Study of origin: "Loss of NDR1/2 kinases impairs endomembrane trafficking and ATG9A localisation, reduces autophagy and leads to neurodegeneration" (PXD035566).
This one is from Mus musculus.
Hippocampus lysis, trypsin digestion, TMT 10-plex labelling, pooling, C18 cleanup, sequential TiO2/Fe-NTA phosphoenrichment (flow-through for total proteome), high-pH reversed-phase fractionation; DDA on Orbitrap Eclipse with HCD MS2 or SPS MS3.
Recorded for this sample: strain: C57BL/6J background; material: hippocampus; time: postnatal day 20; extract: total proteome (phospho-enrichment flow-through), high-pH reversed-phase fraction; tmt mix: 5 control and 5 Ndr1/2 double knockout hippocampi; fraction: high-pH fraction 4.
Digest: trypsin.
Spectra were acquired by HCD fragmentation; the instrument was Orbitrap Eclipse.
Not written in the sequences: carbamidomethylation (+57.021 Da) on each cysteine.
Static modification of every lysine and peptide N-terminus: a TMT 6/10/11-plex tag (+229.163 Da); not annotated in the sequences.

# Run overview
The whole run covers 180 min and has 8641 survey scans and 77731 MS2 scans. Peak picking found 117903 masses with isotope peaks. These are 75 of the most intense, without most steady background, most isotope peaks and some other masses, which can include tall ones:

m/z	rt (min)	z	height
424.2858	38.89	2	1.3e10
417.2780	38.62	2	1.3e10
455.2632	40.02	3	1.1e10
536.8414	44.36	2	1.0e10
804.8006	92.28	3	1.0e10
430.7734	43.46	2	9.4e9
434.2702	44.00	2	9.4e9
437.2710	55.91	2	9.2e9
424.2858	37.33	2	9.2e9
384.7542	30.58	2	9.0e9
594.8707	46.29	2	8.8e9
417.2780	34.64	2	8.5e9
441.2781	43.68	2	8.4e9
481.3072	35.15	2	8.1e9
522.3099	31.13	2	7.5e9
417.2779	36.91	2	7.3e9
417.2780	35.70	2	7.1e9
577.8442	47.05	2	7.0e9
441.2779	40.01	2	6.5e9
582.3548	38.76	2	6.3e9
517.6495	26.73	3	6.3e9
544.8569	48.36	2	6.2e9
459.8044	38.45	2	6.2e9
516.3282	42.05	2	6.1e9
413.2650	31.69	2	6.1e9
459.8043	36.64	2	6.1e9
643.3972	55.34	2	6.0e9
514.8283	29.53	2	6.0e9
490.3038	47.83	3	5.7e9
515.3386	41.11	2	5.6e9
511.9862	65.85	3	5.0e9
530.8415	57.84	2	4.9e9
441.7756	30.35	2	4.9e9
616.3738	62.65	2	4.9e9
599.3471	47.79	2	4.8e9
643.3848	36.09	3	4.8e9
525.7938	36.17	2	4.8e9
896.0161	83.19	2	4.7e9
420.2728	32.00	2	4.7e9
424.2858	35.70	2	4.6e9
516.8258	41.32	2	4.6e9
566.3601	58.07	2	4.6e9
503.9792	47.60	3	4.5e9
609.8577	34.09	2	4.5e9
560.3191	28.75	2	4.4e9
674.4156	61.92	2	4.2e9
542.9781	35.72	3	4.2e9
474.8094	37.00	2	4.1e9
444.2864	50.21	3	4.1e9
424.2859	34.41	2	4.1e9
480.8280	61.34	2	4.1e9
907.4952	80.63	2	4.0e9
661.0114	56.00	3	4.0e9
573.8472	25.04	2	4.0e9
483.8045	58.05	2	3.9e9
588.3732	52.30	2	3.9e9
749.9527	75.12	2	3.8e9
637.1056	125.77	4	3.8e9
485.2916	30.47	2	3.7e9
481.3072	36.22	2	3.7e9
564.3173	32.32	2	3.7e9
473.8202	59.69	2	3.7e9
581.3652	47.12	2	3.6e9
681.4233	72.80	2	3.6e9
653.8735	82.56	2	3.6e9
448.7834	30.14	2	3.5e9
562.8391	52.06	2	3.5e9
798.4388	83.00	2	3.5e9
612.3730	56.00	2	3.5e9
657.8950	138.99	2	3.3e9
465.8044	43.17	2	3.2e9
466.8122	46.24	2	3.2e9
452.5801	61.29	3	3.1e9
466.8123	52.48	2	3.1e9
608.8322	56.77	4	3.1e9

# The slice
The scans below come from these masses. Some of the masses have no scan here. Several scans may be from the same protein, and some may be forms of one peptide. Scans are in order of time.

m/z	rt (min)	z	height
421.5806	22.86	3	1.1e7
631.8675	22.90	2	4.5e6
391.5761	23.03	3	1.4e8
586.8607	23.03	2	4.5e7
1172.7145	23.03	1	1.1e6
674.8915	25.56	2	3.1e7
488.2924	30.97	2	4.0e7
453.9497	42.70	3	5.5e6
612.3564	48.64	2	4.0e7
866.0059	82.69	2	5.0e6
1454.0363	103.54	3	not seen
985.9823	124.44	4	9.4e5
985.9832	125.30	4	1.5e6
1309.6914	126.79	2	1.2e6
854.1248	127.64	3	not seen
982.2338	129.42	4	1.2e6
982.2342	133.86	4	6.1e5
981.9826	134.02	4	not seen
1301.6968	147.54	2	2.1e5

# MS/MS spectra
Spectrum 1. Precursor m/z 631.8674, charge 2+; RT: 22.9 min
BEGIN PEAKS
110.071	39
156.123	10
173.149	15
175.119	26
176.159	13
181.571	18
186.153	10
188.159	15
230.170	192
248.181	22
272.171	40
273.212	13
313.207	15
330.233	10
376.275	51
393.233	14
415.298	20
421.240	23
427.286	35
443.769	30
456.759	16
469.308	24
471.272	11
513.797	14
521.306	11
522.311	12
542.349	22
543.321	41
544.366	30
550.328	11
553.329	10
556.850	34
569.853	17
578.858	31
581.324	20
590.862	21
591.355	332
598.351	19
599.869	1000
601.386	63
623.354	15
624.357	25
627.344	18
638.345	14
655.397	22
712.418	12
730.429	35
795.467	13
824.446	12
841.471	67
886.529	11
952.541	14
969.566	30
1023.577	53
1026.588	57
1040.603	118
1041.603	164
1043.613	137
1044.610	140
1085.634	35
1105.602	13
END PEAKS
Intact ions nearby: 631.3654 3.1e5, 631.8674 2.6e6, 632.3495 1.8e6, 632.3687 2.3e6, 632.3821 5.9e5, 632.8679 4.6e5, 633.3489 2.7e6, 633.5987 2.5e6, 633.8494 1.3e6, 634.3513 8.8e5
Annotation: 599.869 [p-CH4SO^2], 230.170 [whole tag], 601.386 [y4], 376.275 [y1], 730.429 [y5], 443.769 [y6^2], 544.366 [y3], 469.308 [b2-CH4SO], 598.351 [b3-CH4SO], 623.354 [p-NH3^2], 712.418 [y5-H2O], 886.529 [y6]
Putative peptide: M[+15.9949]REGPAK (prob. 90%)
From: Charged multivesicular body protein 5 (Chmp5, Q9D7S9)

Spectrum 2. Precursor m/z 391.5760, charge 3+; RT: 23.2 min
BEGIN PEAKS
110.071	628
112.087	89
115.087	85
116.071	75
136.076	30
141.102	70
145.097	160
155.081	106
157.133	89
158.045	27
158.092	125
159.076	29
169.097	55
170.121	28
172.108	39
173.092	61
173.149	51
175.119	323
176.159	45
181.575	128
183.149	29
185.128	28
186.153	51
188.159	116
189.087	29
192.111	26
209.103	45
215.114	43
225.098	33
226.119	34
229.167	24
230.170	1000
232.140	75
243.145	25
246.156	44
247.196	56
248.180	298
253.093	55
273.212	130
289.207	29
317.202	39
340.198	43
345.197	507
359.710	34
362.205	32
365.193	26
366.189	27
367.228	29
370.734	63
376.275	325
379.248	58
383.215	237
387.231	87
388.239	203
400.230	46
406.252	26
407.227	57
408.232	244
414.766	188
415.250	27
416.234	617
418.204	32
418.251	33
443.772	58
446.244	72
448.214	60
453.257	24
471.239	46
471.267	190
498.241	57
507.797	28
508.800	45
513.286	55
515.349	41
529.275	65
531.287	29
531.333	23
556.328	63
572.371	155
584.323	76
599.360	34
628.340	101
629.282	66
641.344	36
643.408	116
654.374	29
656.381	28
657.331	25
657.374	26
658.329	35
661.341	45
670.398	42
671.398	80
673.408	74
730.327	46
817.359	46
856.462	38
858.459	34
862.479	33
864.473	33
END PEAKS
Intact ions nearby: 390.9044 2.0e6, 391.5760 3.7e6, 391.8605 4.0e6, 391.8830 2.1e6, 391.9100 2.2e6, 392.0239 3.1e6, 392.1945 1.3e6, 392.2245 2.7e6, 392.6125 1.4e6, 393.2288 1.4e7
Annotation: 230.170 [whole tag], 416.234 [b2], 345.197 [b1], 376.275 [y1], 388.239 [a2], 414.766 [y6^2], 572.371 [y3-NH3], 643.408 [y4-NH3], 112.087 [imm(R-NH3)], 584.323 [b4], 370.734 [y5-NH3^2], 556.328 [a4], 379.248 [y5^2], 513.286 [b3], 515.349 [y2-NH3], 317.202 [a1], 641.344 [b5], 226.119 [int. PAG], 406.252 [y6-NH3^2]
Putative peptide: DAPAGRK (prob. 98%)
From: Large ribosomal subunit protein uL2 (Rpl8, P62918)

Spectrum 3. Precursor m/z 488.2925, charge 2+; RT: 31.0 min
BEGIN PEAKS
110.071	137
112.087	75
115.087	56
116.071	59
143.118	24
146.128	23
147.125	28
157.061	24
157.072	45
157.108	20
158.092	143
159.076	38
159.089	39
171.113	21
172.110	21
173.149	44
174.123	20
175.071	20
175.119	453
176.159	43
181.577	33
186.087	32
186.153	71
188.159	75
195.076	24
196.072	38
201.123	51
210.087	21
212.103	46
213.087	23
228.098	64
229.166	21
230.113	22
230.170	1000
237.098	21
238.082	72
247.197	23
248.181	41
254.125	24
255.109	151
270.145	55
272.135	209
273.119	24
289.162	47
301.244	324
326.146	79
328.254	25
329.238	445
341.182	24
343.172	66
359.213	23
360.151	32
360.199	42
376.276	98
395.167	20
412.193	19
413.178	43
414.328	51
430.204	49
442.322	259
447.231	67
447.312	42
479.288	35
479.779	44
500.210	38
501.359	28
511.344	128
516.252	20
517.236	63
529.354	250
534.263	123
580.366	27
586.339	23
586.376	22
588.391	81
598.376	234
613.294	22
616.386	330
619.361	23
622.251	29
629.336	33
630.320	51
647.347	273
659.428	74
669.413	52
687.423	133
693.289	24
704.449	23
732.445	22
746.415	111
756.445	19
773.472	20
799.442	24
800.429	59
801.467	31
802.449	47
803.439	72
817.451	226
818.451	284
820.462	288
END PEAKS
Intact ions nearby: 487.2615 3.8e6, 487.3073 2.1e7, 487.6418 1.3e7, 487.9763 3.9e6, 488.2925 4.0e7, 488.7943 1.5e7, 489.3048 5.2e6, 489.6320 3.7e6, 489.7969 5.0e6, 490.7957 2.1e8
Annotation: 230.170 [whole tag], 175.119 [y1], 329.238 [b1], 616.386 [b4], 301.244 [a1], 647.347 [y6], 442.322 [b2], 529.354 [b3], 598.376 [b4-H2O], 272.135 [y2-NH3], 255.109 [int. SAN-H2O], 158.092 [y1-NH3], 687.423 [b5], 511.344 [b3-H2O], 534.263 [y5], 588.391 [a4], 112.087 [imm(R-NH3)], 659.428 [a5], 447.231 [y4], 343.172 [y3-NH3], 517.236 [y5-NH3], 669.413 [b5-H2O], 201.123 [int. IS], 630.320 [y6-NH3], 414.328 [a2], 430.204 [y4-NH3], 289.162 [y2], 479.779 [p-NH3^2], 360.199 [y3], 159.076 [int. SA], 479.288 [p-H2O^2], 629.336 [y6-H2O], 360.151 [int. SSAN], 186.087 [int. AN], 801.467 [b6], 501.359 [a3], 157.061 [int. SS-H2O], 273.119 [int. SAN], 157.108 [y1-H2O], 175.071 [int. SS], 516.252 [y5-H2O], 773.472 [a6]
Putative peptide: VISSANR (prob. 99%)
From: Large ribosomal subunit protein uL2 (Rpl8, P62918)

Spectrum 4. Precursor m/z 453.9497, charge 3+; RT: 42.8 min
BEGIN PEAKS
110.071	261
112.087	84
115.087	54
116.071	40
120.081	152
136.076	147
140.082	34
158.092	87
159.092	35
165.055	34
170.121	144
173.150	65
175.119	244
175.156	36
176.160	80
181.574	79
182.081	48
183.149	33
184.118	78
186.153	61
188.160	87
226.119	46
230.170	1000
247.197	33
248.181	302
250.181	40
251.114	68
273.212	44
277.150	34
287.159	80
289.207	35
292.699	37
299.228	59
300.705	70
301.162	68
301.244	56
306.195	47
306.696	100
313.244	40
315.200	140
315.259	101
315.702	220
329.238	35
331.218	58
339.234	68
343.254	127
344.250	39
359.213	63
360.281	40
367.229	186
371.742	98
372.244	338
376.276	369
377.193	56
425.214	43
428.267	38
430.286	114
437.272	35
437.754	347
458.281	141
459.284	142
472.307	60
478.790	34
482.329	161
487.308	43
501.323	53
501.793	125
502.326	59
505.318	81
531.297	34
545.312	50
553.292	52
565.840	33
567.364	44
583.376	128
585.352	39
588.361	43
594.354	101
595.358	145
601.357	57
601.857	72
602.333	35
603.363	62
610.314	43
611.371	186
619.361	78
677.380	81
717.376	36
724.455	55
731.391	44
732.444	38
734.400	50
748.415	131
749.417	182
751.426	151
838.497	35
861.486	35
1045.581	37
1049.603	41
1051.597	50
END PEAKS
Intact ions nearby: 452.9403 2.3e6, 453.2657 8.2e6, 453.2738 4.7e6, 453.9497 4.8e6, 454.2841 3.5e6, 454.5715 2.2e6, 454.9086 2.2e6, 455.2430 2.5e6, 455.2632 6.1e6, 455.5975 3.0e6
Annotation: 230.170 [whole tag], 376.276 [y1], 611.371 [b3-NH3], 482.329 [b2-NH3], 343.254 [b1], 315.259 [a1], 112.087 [imm(R-NH3)], 505.318 [y2], 619.361 [y3], 601.357 [y3-H2O], 724.455 [b4-NH3], 487.308 [y2-H2O], 250.181 [b2^2], 428.267 [b5^2], 732.444 [y4], 838.497 [b5-NH3], 602.333 [y3-NH3], 861.486 [y5]
Putative peptide: LRELNEK (prob. 99%)
From: Sorting nexin-25 (Snx25, Q3ZT31) (or a close relative)

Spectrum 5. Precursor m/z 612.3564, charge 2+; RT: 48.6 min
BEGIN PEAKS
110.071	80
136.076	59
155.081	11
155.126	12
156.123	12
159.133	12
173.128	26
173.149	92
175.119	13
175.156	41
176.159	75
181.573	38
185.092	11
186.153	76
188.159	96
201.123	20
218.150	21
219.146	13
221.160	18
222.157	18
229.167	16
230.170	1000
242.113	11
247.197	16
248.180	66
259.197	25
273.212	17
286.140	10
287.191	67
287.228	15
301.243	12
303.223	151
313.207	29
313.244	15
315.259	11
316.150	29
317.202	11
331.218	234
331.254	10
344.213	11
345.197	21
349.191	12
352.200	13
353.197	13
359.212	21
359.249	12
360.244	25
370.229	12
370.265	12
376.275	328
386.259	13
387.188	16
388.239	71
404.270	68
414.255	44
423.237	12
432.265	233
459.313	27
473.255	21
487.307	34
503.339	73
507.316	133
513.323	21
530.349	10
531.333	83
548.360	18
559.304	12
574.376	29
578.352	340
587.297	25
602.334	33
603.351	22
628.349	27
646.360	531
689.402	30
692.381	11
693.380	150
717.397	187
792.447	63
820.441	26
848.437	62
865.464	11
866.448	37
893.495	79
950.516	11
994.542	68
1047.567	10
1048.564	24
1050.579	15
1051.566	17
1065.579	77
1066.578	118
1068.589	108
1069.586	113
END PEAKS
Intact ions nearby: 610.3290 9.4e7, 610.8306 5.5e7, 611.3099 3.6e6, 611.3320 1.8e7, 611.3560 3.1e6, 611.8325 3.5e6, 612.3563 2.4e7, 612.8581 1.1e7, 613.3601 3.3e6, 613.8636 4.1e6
Annotation: 230.170 [whole tag], 646.360 [b4], 578.352 [y3], 376.275 [y1], 331.218 [b1], 432.265 [b2], 717.397 [b5], 303.223 [a1], 693.380 [y4], 507.316 [y2], 531.333 [b3], 893.495 [y6], 503.339 [a3], 404.270 [a2], 792.447 [y5], 848.437 [b6], 414.255 [b2-H2O], 689.402 [a5], 316.150 [int. TVD], 628.349 [b4-H2O], 173.128 [int. TV-CO], 820.441 [a6], 603.351 [p-H2O^2], 513.323 [b3-H2O], 201.123 [int. TV], 387.188 [int. TVDA], 359.249 [y1-NH3], 286.140 [int. VDA]
Putative peptide: TTVDAMK (prob. 99%)
From: Charged multivesicular body protein 5 (Chmp5, Q9D7S9)

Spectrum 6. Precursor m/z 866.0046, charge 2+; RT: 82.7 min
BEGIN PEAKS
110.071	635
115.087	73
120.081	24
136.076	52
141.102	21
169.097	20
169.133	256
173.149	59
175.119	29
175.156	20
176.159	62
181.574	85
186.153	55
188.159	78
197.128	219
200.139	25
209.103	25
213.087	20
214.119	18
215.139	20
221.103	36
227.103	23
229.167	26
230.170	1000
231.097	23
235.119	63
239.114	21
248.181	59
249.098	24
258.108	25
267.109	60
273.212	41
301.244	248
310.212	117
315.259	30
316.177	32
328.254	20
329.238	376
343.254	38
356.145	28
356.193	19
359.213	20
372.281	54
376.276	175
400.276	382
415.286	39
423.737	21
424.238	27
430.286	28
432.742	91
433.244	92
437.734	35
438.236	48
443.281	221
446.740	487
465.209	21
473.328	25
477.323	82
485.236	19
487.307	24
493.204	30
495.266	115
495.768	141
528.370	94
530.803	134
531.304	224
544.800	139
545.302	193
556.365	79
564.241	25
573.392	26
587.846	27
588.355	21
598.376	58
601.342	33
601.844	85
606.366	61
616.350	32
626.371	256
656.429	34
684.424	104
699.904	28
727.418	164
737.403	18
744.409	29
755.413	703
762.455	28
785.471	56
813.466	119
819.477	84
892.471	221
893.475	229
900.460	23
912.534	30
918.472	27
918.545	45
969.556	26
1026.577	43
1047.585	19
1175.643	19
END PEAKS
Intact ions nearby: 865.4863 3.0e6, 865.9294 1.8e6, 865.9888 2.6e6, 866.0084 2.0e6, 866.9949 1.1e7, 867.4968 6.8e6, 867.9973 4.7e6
Annotation: 230.170 [whole tag], 329.238 [b1], 301.244 [a1], 443.281 [b2], 376.276 [y1], 813.466 [b5], 684.424 [b4], 528.370 [a3], 819.477 [y6], 477.323 [y2], 556.365 [b3], 606.366 [y3], 785.471 [a5], 918.545 [y7], 1026.577 [b8], 415.286 [a2], 656.429 [a4], 912.534 [b6], 762.455 [y5], 969.556 [b7], 588.355 [y3-H2O], 1047.585 [y8], 1175.643 [y9]
Putative peptide: VNLQEVGGVETK (prob. 99%)
From: Sorting nexin-25 (Snx25, Q3ZT31)

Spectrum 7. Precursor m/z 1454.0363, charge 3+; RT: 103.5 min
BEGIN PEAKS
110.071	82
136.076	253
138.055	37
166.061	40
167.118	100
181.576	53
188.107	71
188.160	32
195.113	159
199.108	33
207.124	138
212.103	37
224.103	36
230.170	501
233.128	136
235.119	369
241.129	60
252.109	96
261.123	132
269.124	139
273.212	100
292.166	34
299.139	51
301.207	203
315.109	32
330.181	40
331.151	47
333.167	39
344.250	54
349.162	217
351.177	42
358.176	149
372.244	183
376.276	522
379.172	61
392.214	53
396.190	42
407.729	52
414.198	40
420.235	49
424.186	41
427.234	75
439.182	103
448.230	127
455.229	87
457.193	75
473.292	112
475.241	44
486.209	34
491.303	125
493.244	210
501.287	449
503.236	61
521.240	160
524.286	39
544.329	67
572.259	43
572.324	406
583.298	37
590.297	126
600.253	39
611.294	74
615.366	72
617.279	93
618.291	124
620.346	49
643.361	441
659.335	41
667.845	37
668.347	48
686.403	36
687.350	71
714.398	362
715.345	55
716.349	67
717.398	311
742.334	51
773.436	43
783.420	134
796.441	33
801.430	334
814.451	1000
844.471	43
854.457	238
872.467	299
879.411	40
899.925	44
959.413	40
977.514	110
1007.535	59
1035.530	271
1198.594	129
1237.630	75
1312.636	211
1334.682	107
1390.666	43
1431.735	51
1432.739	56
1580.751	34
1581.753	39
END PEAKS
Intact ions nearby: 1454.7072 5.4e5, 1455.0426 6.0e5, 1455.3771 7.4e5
Annotation: 814.451 [y5], 376.276 [y1], 230.170 [whole tag], 501.287 [b3], 643.361 [b5], 572.324 [b4], 235.119 [int. PH], 714.398 [b6], 801.430 [b7], 717.398 [y4], 872.467 [b8], 1035.530 [b9], 136.076 [imm(Y)], 854.457 [b8-H2O], 349.162 [int. NPH], 1312.636 [b11], 301.207 [b1], 372.244 [b2], 521.240 [int. PPYY], 195.113 [int. PP], 358.176 [int. PPY], 269.124 [int. NPG], 207.124 [int. PH-CO], 233.128 [int. PY-CO], 783.420 [b7-H2O], 261.123 [int. PY], 1198.594 [b10], 448.230 [int. PHNV], 491.303 [y2], 618.291 [int. PPPYY], 473.292 [a3], 977.514 [y6], 1334.682 [y9], 439.182 [int. PPED], 167.118 [int. PP-CO], 273.212 [a1], 252.109 [int. HN], 617.279 [int. PGNPHN], 455.229 [int. PPPY], 110.071 [imm(H)], 1237.630 [y8], 611.294 [int. PHNVY], 615.366 [a5], 544.329 [a4], 503.236 [int. PGNPH], 1007.535 [a9], 1432.739 [y10+i], 715.345 [int. PPPPYY], 344.250 [a2], 407.729 [y5^2], 742.334 [int. PHNVYM], 1431.735 [y10], 620.346 [y3], 668.347 [y9^2+i], 844.471 [a8], 773.436 [a7], 351.177 [int. HNV], 659.335 [y9-NH3^2], 424.186 [int. PYY], 414.198 [int. PTSQ], 1581.753 [y26^2], 667.845 [y9^2], 212.103 [int. NP], 686.403 [a6], 1580.751 [b14], 292.166 [int. PPP], 199.108 [int. PT], 796.441 [y5-H2O]
Putative peptide: AAEAAASAYYNPGNPHNVYMPTSQPPPPPYYPPEDK (prob. 99%)
From: WW domain-binding protein 2 (Wbp2, P97765)

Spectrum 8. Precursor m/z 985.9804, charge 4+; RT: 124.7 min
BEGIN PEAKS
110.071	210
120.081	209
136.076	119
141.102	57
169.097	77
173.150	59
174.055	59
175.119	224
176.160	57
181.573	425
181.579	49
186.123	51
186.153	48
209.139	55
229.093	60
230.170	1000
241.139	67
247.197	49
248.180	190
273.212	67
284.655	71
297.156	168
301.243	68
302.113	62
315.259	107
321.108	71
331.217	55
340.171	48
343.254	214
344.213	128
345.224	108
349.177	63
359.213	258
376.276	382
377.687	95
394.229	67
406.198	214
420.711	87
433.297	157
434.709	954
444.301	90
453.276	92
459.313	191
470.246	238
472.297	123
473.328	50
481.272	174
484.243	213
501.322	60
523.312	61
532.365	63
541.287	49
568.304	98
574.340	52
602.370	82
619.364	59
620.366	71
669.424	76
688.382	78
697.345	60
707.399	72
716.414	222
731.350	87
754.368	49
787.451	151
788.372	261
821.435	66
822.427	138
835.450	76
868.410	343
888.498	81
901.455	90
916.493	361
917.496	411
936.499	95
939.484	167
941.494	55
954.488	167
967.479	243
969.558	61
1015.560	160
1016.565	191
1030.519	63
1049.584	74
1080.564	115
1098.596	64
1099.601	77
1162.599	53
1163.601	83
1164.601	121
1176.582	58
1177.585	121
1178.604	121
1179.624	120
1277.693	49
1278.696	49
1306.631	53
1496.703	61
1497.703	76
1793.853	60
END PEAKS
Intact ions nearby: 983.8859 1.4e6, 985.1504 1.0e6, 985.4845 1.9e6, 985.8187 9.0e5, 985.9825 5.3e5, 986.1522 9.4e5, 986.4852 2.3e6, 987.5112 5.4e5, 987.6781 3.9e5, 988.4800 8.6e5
Annotation: 230.170 [whole tag], 434.709 [b7^2], 376.276 [y1], 868.410 [b7], 967.479 [b8], 406.198 [b6^2], 484.243 [b8^2], 110.071 [imm(H)], 120.081 [imm(F)], 459.313 [y2-CH4SO], 481.272 [b2], 939.484 [a8], 344.213 [b1], 1179.624 [b10], 136.076 [imm(Y)], 1080.564 [b9], 568.304 [b3], 377.687 [b5^2], 936.499 [y6-CH4SO], 453.276 [a2], 688.382 [y4-CH4SO], 835.450 [y5-CH4SO], 1049.584 [y7-CH4SO], 284.655 [b3^2], 241.139 [b2^2], 349.177 [b4^2], 523.312 [y2], 697.345 [b4], 1162.599 [b10-NH3], 574.340 [y3-CH4SO], 754.368 [b5], 1277.693 [y9-CH4SO], 1278.696 [y9-CH4SO+i], 340.171 [b4-H2O^2]
Putative peptide: NHSEGGGVIVNNTESILM[+15.9949]SYDHVELTFNDM[+15.9949]K (prob. 90%)
From: WW domain-binding protein 2 (Wbp2, P97765)

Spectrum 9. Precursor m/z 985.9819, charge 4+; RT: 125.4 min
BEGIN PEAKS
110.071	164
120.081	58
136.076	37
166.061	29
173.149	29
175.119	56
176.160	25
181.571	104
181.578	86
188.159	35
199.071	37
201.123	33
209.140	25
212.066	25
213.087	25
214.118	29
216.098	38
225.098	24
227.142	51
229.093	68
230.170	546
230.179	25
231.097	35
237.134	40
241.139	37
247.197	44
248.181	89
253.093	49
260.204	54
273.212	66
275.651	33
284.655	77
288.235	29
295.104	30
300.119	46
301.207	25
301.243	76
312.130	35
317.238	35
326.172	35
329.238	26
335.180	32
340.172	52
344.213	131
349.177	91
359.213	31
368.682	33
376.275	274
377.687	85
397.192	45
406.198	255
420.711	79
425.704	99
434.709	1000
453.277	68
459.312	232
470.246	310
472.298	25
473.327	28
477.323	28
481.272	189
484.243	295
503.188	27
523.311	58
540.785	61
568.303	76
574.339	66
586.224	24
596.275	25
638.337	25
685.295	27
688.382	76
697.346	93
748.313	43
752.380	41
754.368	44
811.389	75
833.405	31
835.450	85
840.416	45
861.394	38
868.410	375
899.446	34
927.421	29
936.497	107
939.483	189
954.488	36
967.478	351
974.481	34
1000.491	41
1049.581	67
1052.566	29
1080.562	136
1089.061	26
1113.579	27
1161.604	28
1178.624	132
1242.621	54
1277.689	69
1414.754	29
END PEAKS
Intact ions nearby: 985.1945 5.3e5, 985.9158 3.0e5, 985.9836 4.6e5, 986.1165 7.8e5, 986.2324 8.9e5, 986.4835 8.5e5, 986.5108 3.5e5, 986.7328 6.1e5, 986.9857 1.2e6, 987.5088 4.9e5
Same precursor as scan 8. The peaks in common include scan 8's b6^2, b7, b7^2, b8, b8^2, b9, y1 and y2.
Annotation: 434.709 [b7^2], 230.170 [whole tag], 868.410 [b7], 967.478 [b8], 484.243 [b8^2], 376.275 [y1], 406.198 [b6^2], 459.312 [y2-CH4SO], 481.272 [b2], 939.483 [a8], 110.071 [imm(H)], 1080.562 [b9], 1178.624 [y8-CH4SO], 344.213 [b1], 936.497 [y6-CH4SO], 425.704 [b7-H2O^2], 697.346 [b4], 349.177 [b4^2], 377.687 [b5^2], 835.450 [y5-CH4SO], 284.655 [b3^2], 568.303 [b3], 688.382 [y4-CH4SO], 811.389 [b6], 1277.689 [y9-CH4SO], 229.093 [int. NN], 453.277 [a2], 1049.581 [y7-CH4SO], 574.339 [y3-CH4SO], 540.785 [b9^2], 120.081 [imm(F)], 523.311 [y2], 1242.621 [y8], 340.172 [b4-H2O^2], 253.093 [int. DH], 840.416 [a7], 397.192 [b6-H2O^2], 754.368 [b5], 752.380 [y4], 1000.491 [y6], 237.134 [int. HV], 216.098 [int. NT], 136.076 [imm(Y)], 241.139 [b2^2], 231.097 [int. TE], 899.446 [y5], 201.123 [int. SI], 275.651 [b3-H2O^2], 368.682 [b5-H2O^2], 1052.566 [a9], 214.118 [int. VN], 1414.754 [y10-CH4SO], 503.188 [int. SYDH], 1113.579 [y7], 638.337 [y3], 209.140 [int. HV-CO], 213.087 [int. TE-H2O], 225.098 [int. HS]
Putative peptide: NHSEGGGVIVNNTESILM[+15.9949]SYDHVELTFNDM[+15.9949]K (prob. 99%)
From: WW domain-binding protein 2 (Wbp2, P97765)

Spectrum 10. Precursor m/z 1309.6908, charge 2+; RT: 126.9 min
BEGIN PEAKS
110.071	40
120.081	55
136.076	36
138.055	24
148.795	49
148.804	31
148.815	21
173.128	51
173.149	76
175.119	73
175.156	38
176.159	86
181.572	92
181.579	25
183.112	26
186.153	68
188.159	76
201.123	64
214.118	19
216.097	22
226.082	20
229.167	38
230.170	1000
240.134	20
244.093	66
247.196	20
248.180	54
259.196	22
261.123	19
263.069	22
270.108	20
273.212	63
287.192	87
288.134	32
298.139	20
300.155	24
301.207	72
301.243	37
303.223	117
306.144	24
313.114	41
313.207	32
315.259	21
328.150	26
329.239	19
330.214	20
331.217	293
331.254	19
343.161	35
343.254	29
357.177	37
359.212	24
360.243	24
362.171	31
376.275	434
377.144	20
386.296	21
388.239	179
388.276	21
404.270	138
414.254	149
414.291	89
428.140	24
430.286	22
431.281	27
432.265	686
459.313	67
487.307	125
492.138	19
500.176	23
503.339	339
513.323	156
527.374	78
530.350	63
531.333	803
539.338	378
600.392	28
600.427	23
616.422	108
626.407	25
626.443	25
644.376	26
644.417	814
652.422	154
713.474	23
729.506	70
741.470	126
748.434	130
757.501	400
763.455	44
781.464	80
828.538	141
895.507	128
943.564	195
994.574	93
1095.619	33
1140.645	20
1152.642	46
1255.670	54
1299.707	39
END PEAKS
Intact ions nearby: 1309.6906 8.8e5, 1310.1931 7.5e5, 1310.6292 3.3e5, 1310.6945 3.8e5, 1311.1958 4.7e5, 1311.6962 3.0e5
Annotation: 230.170 [whole tag], 644.417 [b4], 531.333 [b3], 432.265 [b2], 376.275 [y1], 757.501 [b5], 539.338 [y2], 503.339 [a3], 331.217 [b1], 943.564 [b7], 513.323 [b3-H2O], 652.422 [y3], 414.254 [b2-H2O], 828.538 [b6], 404.270 [a2], 895.507 [y5], 303.223 [a1], 616.422 [a4], 994.574 [y6], 781.464 [y4], 729.506 [a5], 244.093 [int. NE], 201.123 [int. TV], 120.081 [imm(F)], 1255.670 [b10-CH4SO], 173.128 [int. TV-CO], 1152.642 [y8], 763.455 [y4-H2O], 1299.707 [y9], 357.177 [int. NEI], 136.076 [imm(Y)], 343.161 [int. VNE], 1095.619 [y7], 288.134 [int. FGT-H2O], 183.112 [int. TV-H2O], 626.407 [b4-H2O], 306.144 [int. FGT], 300.155 [int. LAD], 216.097 [int. NE-CO], 263.069 [int. DM[+15.9949]], 1140.645 [b9-CH4SO], 226.082 [int. NE-H2O], 377.144 [int. NDF], 492.138 [int. DM[+15.9949]ND], 214.118 [int. VN]
Putative peptide: TTVLLADM[+15.9949]NDFGTVNEIYK (prob. 99%)
From: 2-iminobutanoate/2-iminopropanoate deaminase (Rida, P52760)

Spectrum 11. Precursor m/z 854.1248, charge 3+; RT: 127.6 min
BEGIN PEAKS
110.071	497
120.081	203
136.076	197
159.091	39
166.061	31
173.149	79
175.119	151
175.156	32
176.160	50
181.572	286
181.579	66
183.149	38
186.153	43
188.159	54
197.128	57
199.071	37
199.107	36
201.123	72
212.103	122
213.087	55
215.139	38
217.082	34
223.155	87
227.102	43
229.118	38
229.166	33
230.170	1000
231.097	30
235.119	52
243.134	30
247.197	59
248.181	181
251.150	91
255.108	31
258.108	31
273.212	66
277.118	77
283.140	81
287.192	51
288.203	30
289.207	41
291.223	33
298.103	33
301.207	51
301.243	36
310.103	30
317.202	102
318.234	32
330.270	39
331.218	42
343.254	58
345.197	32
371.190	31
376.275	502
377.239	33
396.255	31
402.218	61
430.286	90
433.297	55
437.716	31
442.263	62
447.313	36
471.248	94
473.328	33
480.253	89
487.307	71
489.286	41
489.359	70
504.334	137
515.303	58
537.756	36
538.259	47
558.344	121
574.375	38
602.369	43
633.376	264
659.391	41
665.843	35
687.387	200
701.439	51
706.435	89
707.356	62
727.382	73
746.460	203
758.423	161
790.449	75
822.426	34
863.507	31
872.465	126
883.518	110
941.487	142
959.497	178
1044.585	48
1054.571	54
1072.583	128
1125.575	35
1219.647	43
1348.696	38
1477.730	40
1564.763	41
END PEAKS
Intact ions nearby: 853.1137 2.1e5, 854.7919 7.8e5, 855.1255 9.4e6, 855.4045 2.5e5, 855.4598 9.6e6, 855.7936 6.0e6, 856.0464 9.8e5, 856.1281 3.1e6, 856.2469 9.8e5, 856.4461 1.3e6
Annotation: 230.170 [whole tag], 376.275 [y1], 110.071 [imm(H)], 633.376 [y3], 120.081 [imm(F)], 746.460 [y4], 687.387 [b4], 959.497 [b7], 758.423 [b5], 941.487 [b7-H2O], 504.334 [y2], 1072.583 [b8], 872.465 [b6], 558.344 [b3], 883.518 [y5], 317.202 [b1], 251.150 [int. LH], 430.286 [b2], 223.155 [int. LH-CO], 277.118 [int. FE], 201.123 [int. SI], 487.307 [y2-NH3], 442.263 [y5^2], 1054.571 [b8-H2O], 1044.585 [a8], 1219.647 [b9], 289.207 [a1], 1564.763 [b12], 659.391 [a4], 1477.730 [b11], 215.139 [int. LE-CO], 1348.696 [b10], 199.071 [int. ES-H2O], 217.082 [int. ES], 258.108 [int. QE], 371.190 [int. LQE], 243.134 [int. LE]
Putative peptide: SLQEANSIFEESLHLEQK (prob. 99%)
From: Ubiquitin carboxyl-terminal hydrolase 54 (Usp54, Q8BL06)

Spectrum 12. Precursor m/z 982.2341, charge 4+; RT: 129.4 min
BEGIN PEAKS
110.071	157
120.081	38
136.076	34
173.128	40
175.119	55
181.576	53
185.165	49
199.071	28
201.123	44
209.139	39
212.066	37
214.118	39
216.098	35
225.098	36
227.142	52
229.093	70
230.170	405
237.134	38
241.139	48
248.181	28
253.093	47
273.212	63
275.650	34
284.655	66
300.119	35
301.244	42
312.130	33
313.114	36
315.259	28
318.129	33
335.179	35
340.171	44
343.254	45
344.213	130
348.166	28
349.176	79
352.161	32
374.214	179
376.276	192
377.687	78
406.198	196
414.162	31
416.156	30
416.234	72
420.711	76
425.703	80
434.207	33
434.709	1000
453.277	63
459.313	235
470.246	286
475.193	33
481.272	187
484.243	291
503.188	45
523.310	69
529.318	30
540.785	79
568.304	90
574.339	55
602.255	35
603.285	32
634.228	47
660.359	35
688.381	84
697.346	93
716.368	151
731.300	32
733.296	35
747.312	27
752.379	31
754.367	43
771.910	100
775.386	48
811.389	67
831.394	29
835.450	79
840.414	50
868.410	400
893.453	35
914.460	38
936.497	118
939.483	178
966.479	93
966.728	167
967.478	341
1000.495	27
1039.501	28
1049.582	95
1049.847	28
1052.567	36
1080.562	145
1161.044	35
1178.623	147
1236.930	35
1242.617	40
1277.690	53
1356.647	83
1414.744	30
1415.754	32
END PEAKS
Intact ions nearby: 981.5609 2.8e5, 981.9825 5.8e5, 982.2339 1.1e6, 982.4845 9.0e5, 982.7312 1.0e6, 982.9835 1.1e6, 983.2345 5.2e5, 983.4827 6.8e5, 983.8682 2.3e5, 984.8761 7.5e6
Annotation: 434.709 [b7^2], 230.170 [whole tag], 868.410 [b7], 967.478 [b8], 484.243 [b8^2], 459.313 [y2-CH4SO], 406.198 [b6^2], 376.276 [y1], 481.272 [b2], 939.483 [a8], 110.071 [imm(H)], 1178.623 [y8-CH4SO], 1080.562 [b9], 344.213 [b1], 936.497 [y6-CH4SO], 1049.582 [y7-CH4SO], 697.346 [b4], 568.304 [b3], 688.381 [y4-CH4SO], 425.703 [b7-H2O^2], 349.176 [b4^2], 540.785 [b9^2], 835.450 [y5-CH4SO], 377.687 [b5^2], 229.093 [int. NN], 523.310 [y2], 811.389 [b6], 284.655 [b3^2], 453.277 [a2], 574.339 [y3-CH4SO], 1277.690 [y9-CH4SO], 840.414 [a7], 241.139 [b2^2], 253.093 [int. DH], 503.188 [int. SYDH], 340.171 [b4-H2O^2], 201.123 [int. SI], 754.367 [b5], 173.128 [int. SI-CO], 1242.617 [y8], 214.118 [int. VN], 209.139 [int. HV-CO], 237.134 [int. HV], 120.081 [imm(F)], 225.098 [int. HS], 1052.567 [a9], 216.098 [int. NT], 300.119 [int. TES-H2O], 136.076 [imm(Y)], 275.650 [b3-H2O^2], 318.129 [int. TES], 352.161 [int. DHV], 1415.754 [y10-CH4SO+i], 752.379 [y4], 1414.744 [y10-CH4SO], 416.156 [int. YDH], 1000.495 [y6]
Putative peptide: NHSEGGGVIVNNTESILMSYDHVELTFNDM[+15.9949]K via the M+1 peak (prob. 90%)
From: WW domain-binding protein 2 (Wbp2, P97765)

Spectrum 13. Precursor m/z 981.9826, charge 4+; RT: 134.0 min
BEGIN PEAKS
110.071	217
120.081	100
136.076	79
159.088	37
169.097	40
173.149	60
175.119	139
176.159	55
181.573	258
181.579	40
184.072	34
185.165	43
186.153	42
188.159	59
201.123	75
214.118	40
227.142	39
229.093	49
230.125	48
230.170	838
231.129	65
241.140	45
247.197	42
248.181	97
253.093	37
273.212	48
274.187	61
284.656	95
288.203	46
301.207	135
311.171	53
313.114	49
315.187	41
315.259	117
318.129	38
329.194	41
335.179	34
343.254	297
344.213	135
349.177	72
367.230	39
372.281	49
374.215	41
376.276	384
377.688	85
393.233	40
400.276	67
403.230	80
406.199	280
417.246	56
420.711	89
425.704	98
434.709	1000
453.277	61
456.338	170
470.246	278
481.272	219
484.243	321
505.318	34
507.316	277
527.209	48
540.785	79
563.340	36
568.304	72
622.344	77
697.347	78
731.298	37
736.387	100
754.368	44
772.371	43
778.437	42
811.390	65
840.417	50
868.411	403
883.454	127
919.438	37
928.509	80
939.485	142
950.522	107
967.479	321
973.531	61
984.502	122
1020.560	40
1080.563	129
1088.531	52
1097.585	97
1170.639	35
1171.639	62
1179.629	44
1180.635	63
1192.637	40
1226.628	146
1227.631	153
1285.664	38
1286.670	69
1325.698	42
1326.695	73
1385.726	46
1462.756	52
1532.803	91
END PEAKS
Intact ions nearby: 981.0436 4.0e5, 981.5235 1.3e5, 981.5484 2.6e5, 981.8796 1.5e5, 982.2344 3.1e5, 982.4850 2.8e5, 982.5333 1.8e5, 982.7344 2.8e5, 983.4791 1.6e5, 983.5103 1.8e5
Relative to scan 8, the neutral mass is about 15.99 Da lighter. Shared peaks include scan 8's b6^2, b7, b7^2, b8, b8^2, b9, b10 and y1. Shifted by that mass: that scan's y2 to 507.316.
Annotation: 434.709 [b7^2], 230.170 [whole tag], 868.411 [b7], 376.276 [y1], 967.479 [b8], 484.243 [b8^2], 406.199 [b6^2], 507.316 [y2], 481.272 [b2], 110.071 [imm(H)], 1227.631 [y8+i], 1226.628 [y8], 939.485 [a8], 344.213 [b1], 1080.563 [b9], 883.454 [y5], 984.502 [y6], 120.081 [imm(F)], 736.387 [y4], 425.704 [b7-H2O^2], 1097.585 [y7], 284.656 [b3^2], 377.688 [b5^2], 136.076 [imm(Y)], 540.785 [b9^2], 697.347 [b4], 622.344 [y3], 201.123 [int. SI], 568.304 [b3], 349.177 [b4^2], 811.390 [b6], 1180.635 [b10+i], 453.277 [a2], 1462.756 [y10], 840.417 [a7], 229.093 [int. NN], 241.140 [b2^2], 1179.629 [b10], 754.368 [b5], 1325.698 [y9], 214.118 [int. VN], 318.129 [int. TES], 253.093 [int. DH]
Putative peptide: NHSEGGGVIVNNTESILM[+15.9949]SYDHVELTFNDMK (prob. 99%)
From: WW domain-binding protein 2 (Wbp2, P97765)

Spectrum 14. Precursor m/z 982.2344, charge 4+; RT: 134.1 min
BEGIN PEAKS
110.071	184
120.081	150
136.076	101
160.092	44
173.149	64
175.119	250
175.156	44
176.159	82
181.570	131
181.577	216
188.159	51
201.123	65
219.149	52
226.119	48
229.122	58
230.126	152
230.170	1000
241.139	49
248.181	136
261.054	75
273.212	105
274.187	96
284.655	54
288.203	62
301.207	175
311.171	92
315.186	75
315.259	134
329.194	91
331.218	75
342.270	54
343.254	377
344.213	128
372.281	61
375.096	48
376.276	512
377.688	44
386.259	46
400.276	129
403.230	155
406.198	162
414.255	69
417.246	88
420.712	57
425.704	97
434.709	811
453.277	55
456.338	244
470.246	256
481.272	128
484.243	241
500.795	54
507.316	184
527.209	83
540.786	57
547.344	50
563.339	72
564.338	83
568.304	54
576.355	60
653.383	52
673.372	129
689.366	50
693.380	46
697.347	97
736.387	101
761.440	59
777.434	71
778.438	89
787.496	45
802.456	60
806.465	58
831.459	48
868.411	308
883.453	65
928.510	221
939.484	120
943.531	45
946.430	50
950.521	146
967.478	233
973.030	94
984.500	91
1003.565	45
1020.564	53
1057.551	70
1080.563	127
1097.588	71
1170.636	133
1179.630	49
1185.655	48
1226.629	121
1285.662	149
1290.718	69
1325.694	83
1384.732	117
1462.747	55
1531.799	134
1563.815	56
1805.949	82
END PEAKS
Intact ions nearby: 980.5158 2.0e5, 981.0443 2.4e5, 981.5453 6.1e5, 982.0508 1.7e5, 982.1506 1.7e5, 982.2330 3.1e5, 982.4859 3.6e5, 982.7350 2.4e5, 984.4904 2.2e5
Annotation: 230.170 [whole tag], 434.709 [b7^2], 376.276 [y1], 868.411 [b7], 484.243 [b8^2], 967.478 [b8], 110.071 [imm(H)], 507.316 [y2], 406.198 [b6^2], 120.081 [imm(F)], 481.272 [b2], 344.213 [b1], 1080.563 [b9], 1226.629 [y8], 939.484 [a8], 736.387 [y4], 136.076 [imm(Y)], 697.347 [b4], 425.704 [b7-H2O^2], 984.500 [y6], 1325.694 [y9], 1097.588 [y7], 883.453 [y5], 540.786 [b9^2], 453.277 [a2], 1462.747 [y10], 284.655 [b3^2], 568.304 [b3], 241.139 [b2^2], 1179.630 [b10], 377.688 [b5^2]
Putative peptide: NHSEGGGVIVNNTESILM[+15.9949]SYDHVELTFNDMK via the M+1 peak (prob. 95%)
From: WW domain-binding protein 2 (Wbp2, P97765)

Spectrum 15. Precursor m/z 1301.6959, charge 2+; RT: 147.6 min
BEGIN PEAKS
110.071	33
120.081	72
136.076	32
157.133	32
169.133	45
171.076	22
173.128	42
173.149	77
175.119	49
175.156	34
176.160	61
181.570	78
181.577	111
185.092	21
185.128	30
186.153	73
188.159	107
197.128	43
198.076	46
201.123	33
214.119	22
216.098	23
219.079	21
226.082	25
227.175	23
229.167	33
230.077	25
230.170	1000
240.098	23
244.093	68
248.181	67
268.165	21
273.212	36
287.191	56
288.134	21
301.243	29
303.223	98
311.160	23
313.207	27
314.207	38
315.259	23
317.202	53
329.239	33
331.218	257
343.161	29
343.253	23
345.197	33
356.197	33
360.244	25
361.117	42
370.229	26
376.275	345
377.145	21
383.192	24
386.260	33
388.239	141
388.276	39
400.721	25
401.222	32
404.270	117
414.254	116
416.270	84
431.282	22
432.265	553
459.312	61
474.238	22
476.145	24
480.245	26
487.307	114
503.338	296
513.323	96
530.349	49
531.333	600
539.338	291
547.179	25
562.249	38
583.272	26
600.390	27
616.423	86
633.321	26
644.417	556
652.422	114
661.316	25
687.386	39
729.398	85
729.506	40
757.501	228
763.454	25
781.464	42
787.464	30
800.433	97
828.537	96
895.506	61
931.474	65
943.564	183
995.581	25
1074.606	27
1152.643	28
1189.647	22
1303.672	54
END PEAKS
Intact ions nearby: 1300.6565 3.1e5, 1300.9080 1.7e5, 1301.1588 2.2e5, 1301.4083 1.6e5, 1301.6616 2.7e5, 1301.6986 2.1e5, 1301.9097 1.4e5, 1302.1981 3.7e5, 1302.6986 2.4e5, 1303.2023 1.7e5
Against scan 10, the neutral mass is about 15.99 Da lighter. Recurring here: scan 10's b6, b7, y1, y2, y3, y4, y5 and y8.
Annotation: 230.170 [whole tag], 531.333 [b3], 644.417 [b4], 432.265 [b2], 376.275 [y1], 503.338 [a3], 539.338 [y2], 331.218 [b1], 757.501 [b5], 943.564 [b7], 404.270 [a2], 414.254 [b2-H2O], 652.422 [y3], 303.223 [a1], 513.323 [b3-H2O], 828.537 [b6], 616.423 [a4], 120.081 [imm(F)], 244.093 [int. NE], 895.506 [y5], 1303.672 [b10], 781.464 [y4], 361.117 [int. DMN], 173.128 [int. TV-CO], 729.506 [a5], 314.207 [int. TVL], 201.123 [int. TV], 157.133 [int. LA-CO], 136.076 [imm(Y)], 185.128 [int. LA], 343.161 [int. VNE], 1152.643 [y8], 1074.606 [b8], 226.082 [int. NE-H2O], 763.454 [y4-H2O], 230.077 [int. ND], 476.145 [int. DMND], 227.175 [int. LL], 216.098 [int. NE-CO], 214.119 [int. VN], 377.145 [int. NDF]
Putative peptide: TTVLLADMNDFGTVNEIYK (prob. 99%)
From: 2-iminobutanoate/2-iminopropanoate deaminase (Rida, P52760)

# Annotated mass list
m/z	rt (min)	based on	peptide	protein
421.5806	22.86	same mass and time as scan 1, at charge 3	M[+15.9949]REGPAK	Chmp5
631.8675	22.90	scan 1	M[+15.9949]REGPAK	Chmp5
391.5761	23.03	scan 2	DAPAGRK	Rpl8
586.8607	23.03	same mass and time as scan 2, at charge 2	DAPAGRK	Rpl8
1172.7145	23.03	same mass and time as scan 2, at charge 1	DAPAGRK	Rpl8
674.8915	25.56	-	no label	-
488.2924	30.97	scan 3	VISSANR	Rpl8
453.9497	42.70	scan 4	LRELNEK	Snx25 (or a close relative)
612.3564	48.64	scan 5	TTVDAMK	Chmp5
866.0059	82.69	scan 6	VNLQEVGGVETK	Snx25
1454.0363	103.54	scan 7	AAEAAASAYYNPGNPHNVYMPTSQPPPPPYYPPEDK	Wbp2
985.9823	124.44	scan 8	NHSEGGGVIVNNTESILM[+15.9949]SYDHVELTFNDM[+15.9949]K	Wbp2
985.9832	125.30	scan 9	NHSEGGGVIVNNTESILM[+15.9949]SYDHVELTFNDM[+15.9949]K	Wbp2
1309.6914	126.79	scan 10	TTVLLADM[+15.9949]NDFGTVNEIYK	Rida
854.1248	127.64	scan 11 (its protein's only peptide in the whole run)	SLQEANSIFEESLHLEQK	Usp54 (rests on one peptide)
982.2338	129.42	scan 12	NHSEGGGVIVNNTESILMSYDHVELTFNDM[+15.9949]K via the M+1 peak	Wbp2
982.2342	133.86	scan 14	NHSEGGGVIVNNTESILM[+15.9949]SYDHVELTFNDMK via the M+1 peak	Wbp2
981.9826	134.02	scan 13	NHSEGGGVIVNNTESILM[+15.9949]SYDHVELTFNDMK	Wbp2
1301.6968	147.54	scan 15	TTVLLADMNDFGTVNEIYK	Rida

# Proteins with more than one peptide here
- Scans 1 and 5: 2 peptides of Charged multivesicular body protein 5 (Chmp5, Q9D7S9). These scans cover residues 52-58 and 104-110 of its 219 residues.
- Scans 2 and 3: 2 peptides of Large ribosomal subunit protein uL2 (Rpl8, P62918). These scans cover residues 157-163 and 228-234 of its 257 residues.
- Scans 4 and 6: 2 peptides of Sorting nexin-25 (Snx25, Q3ZT31). These scans cover residues 448-454 and 534-545 of its 840 residues. 1 of the peptides could also come from a close relative.
- Scans 7, 8, 9, 12, 13 and 14: 2 peptides of WW domain-binding protein 2 (Wbp2, P97765). These scans cover residues 6-36 and 223-258 of its 261 residues.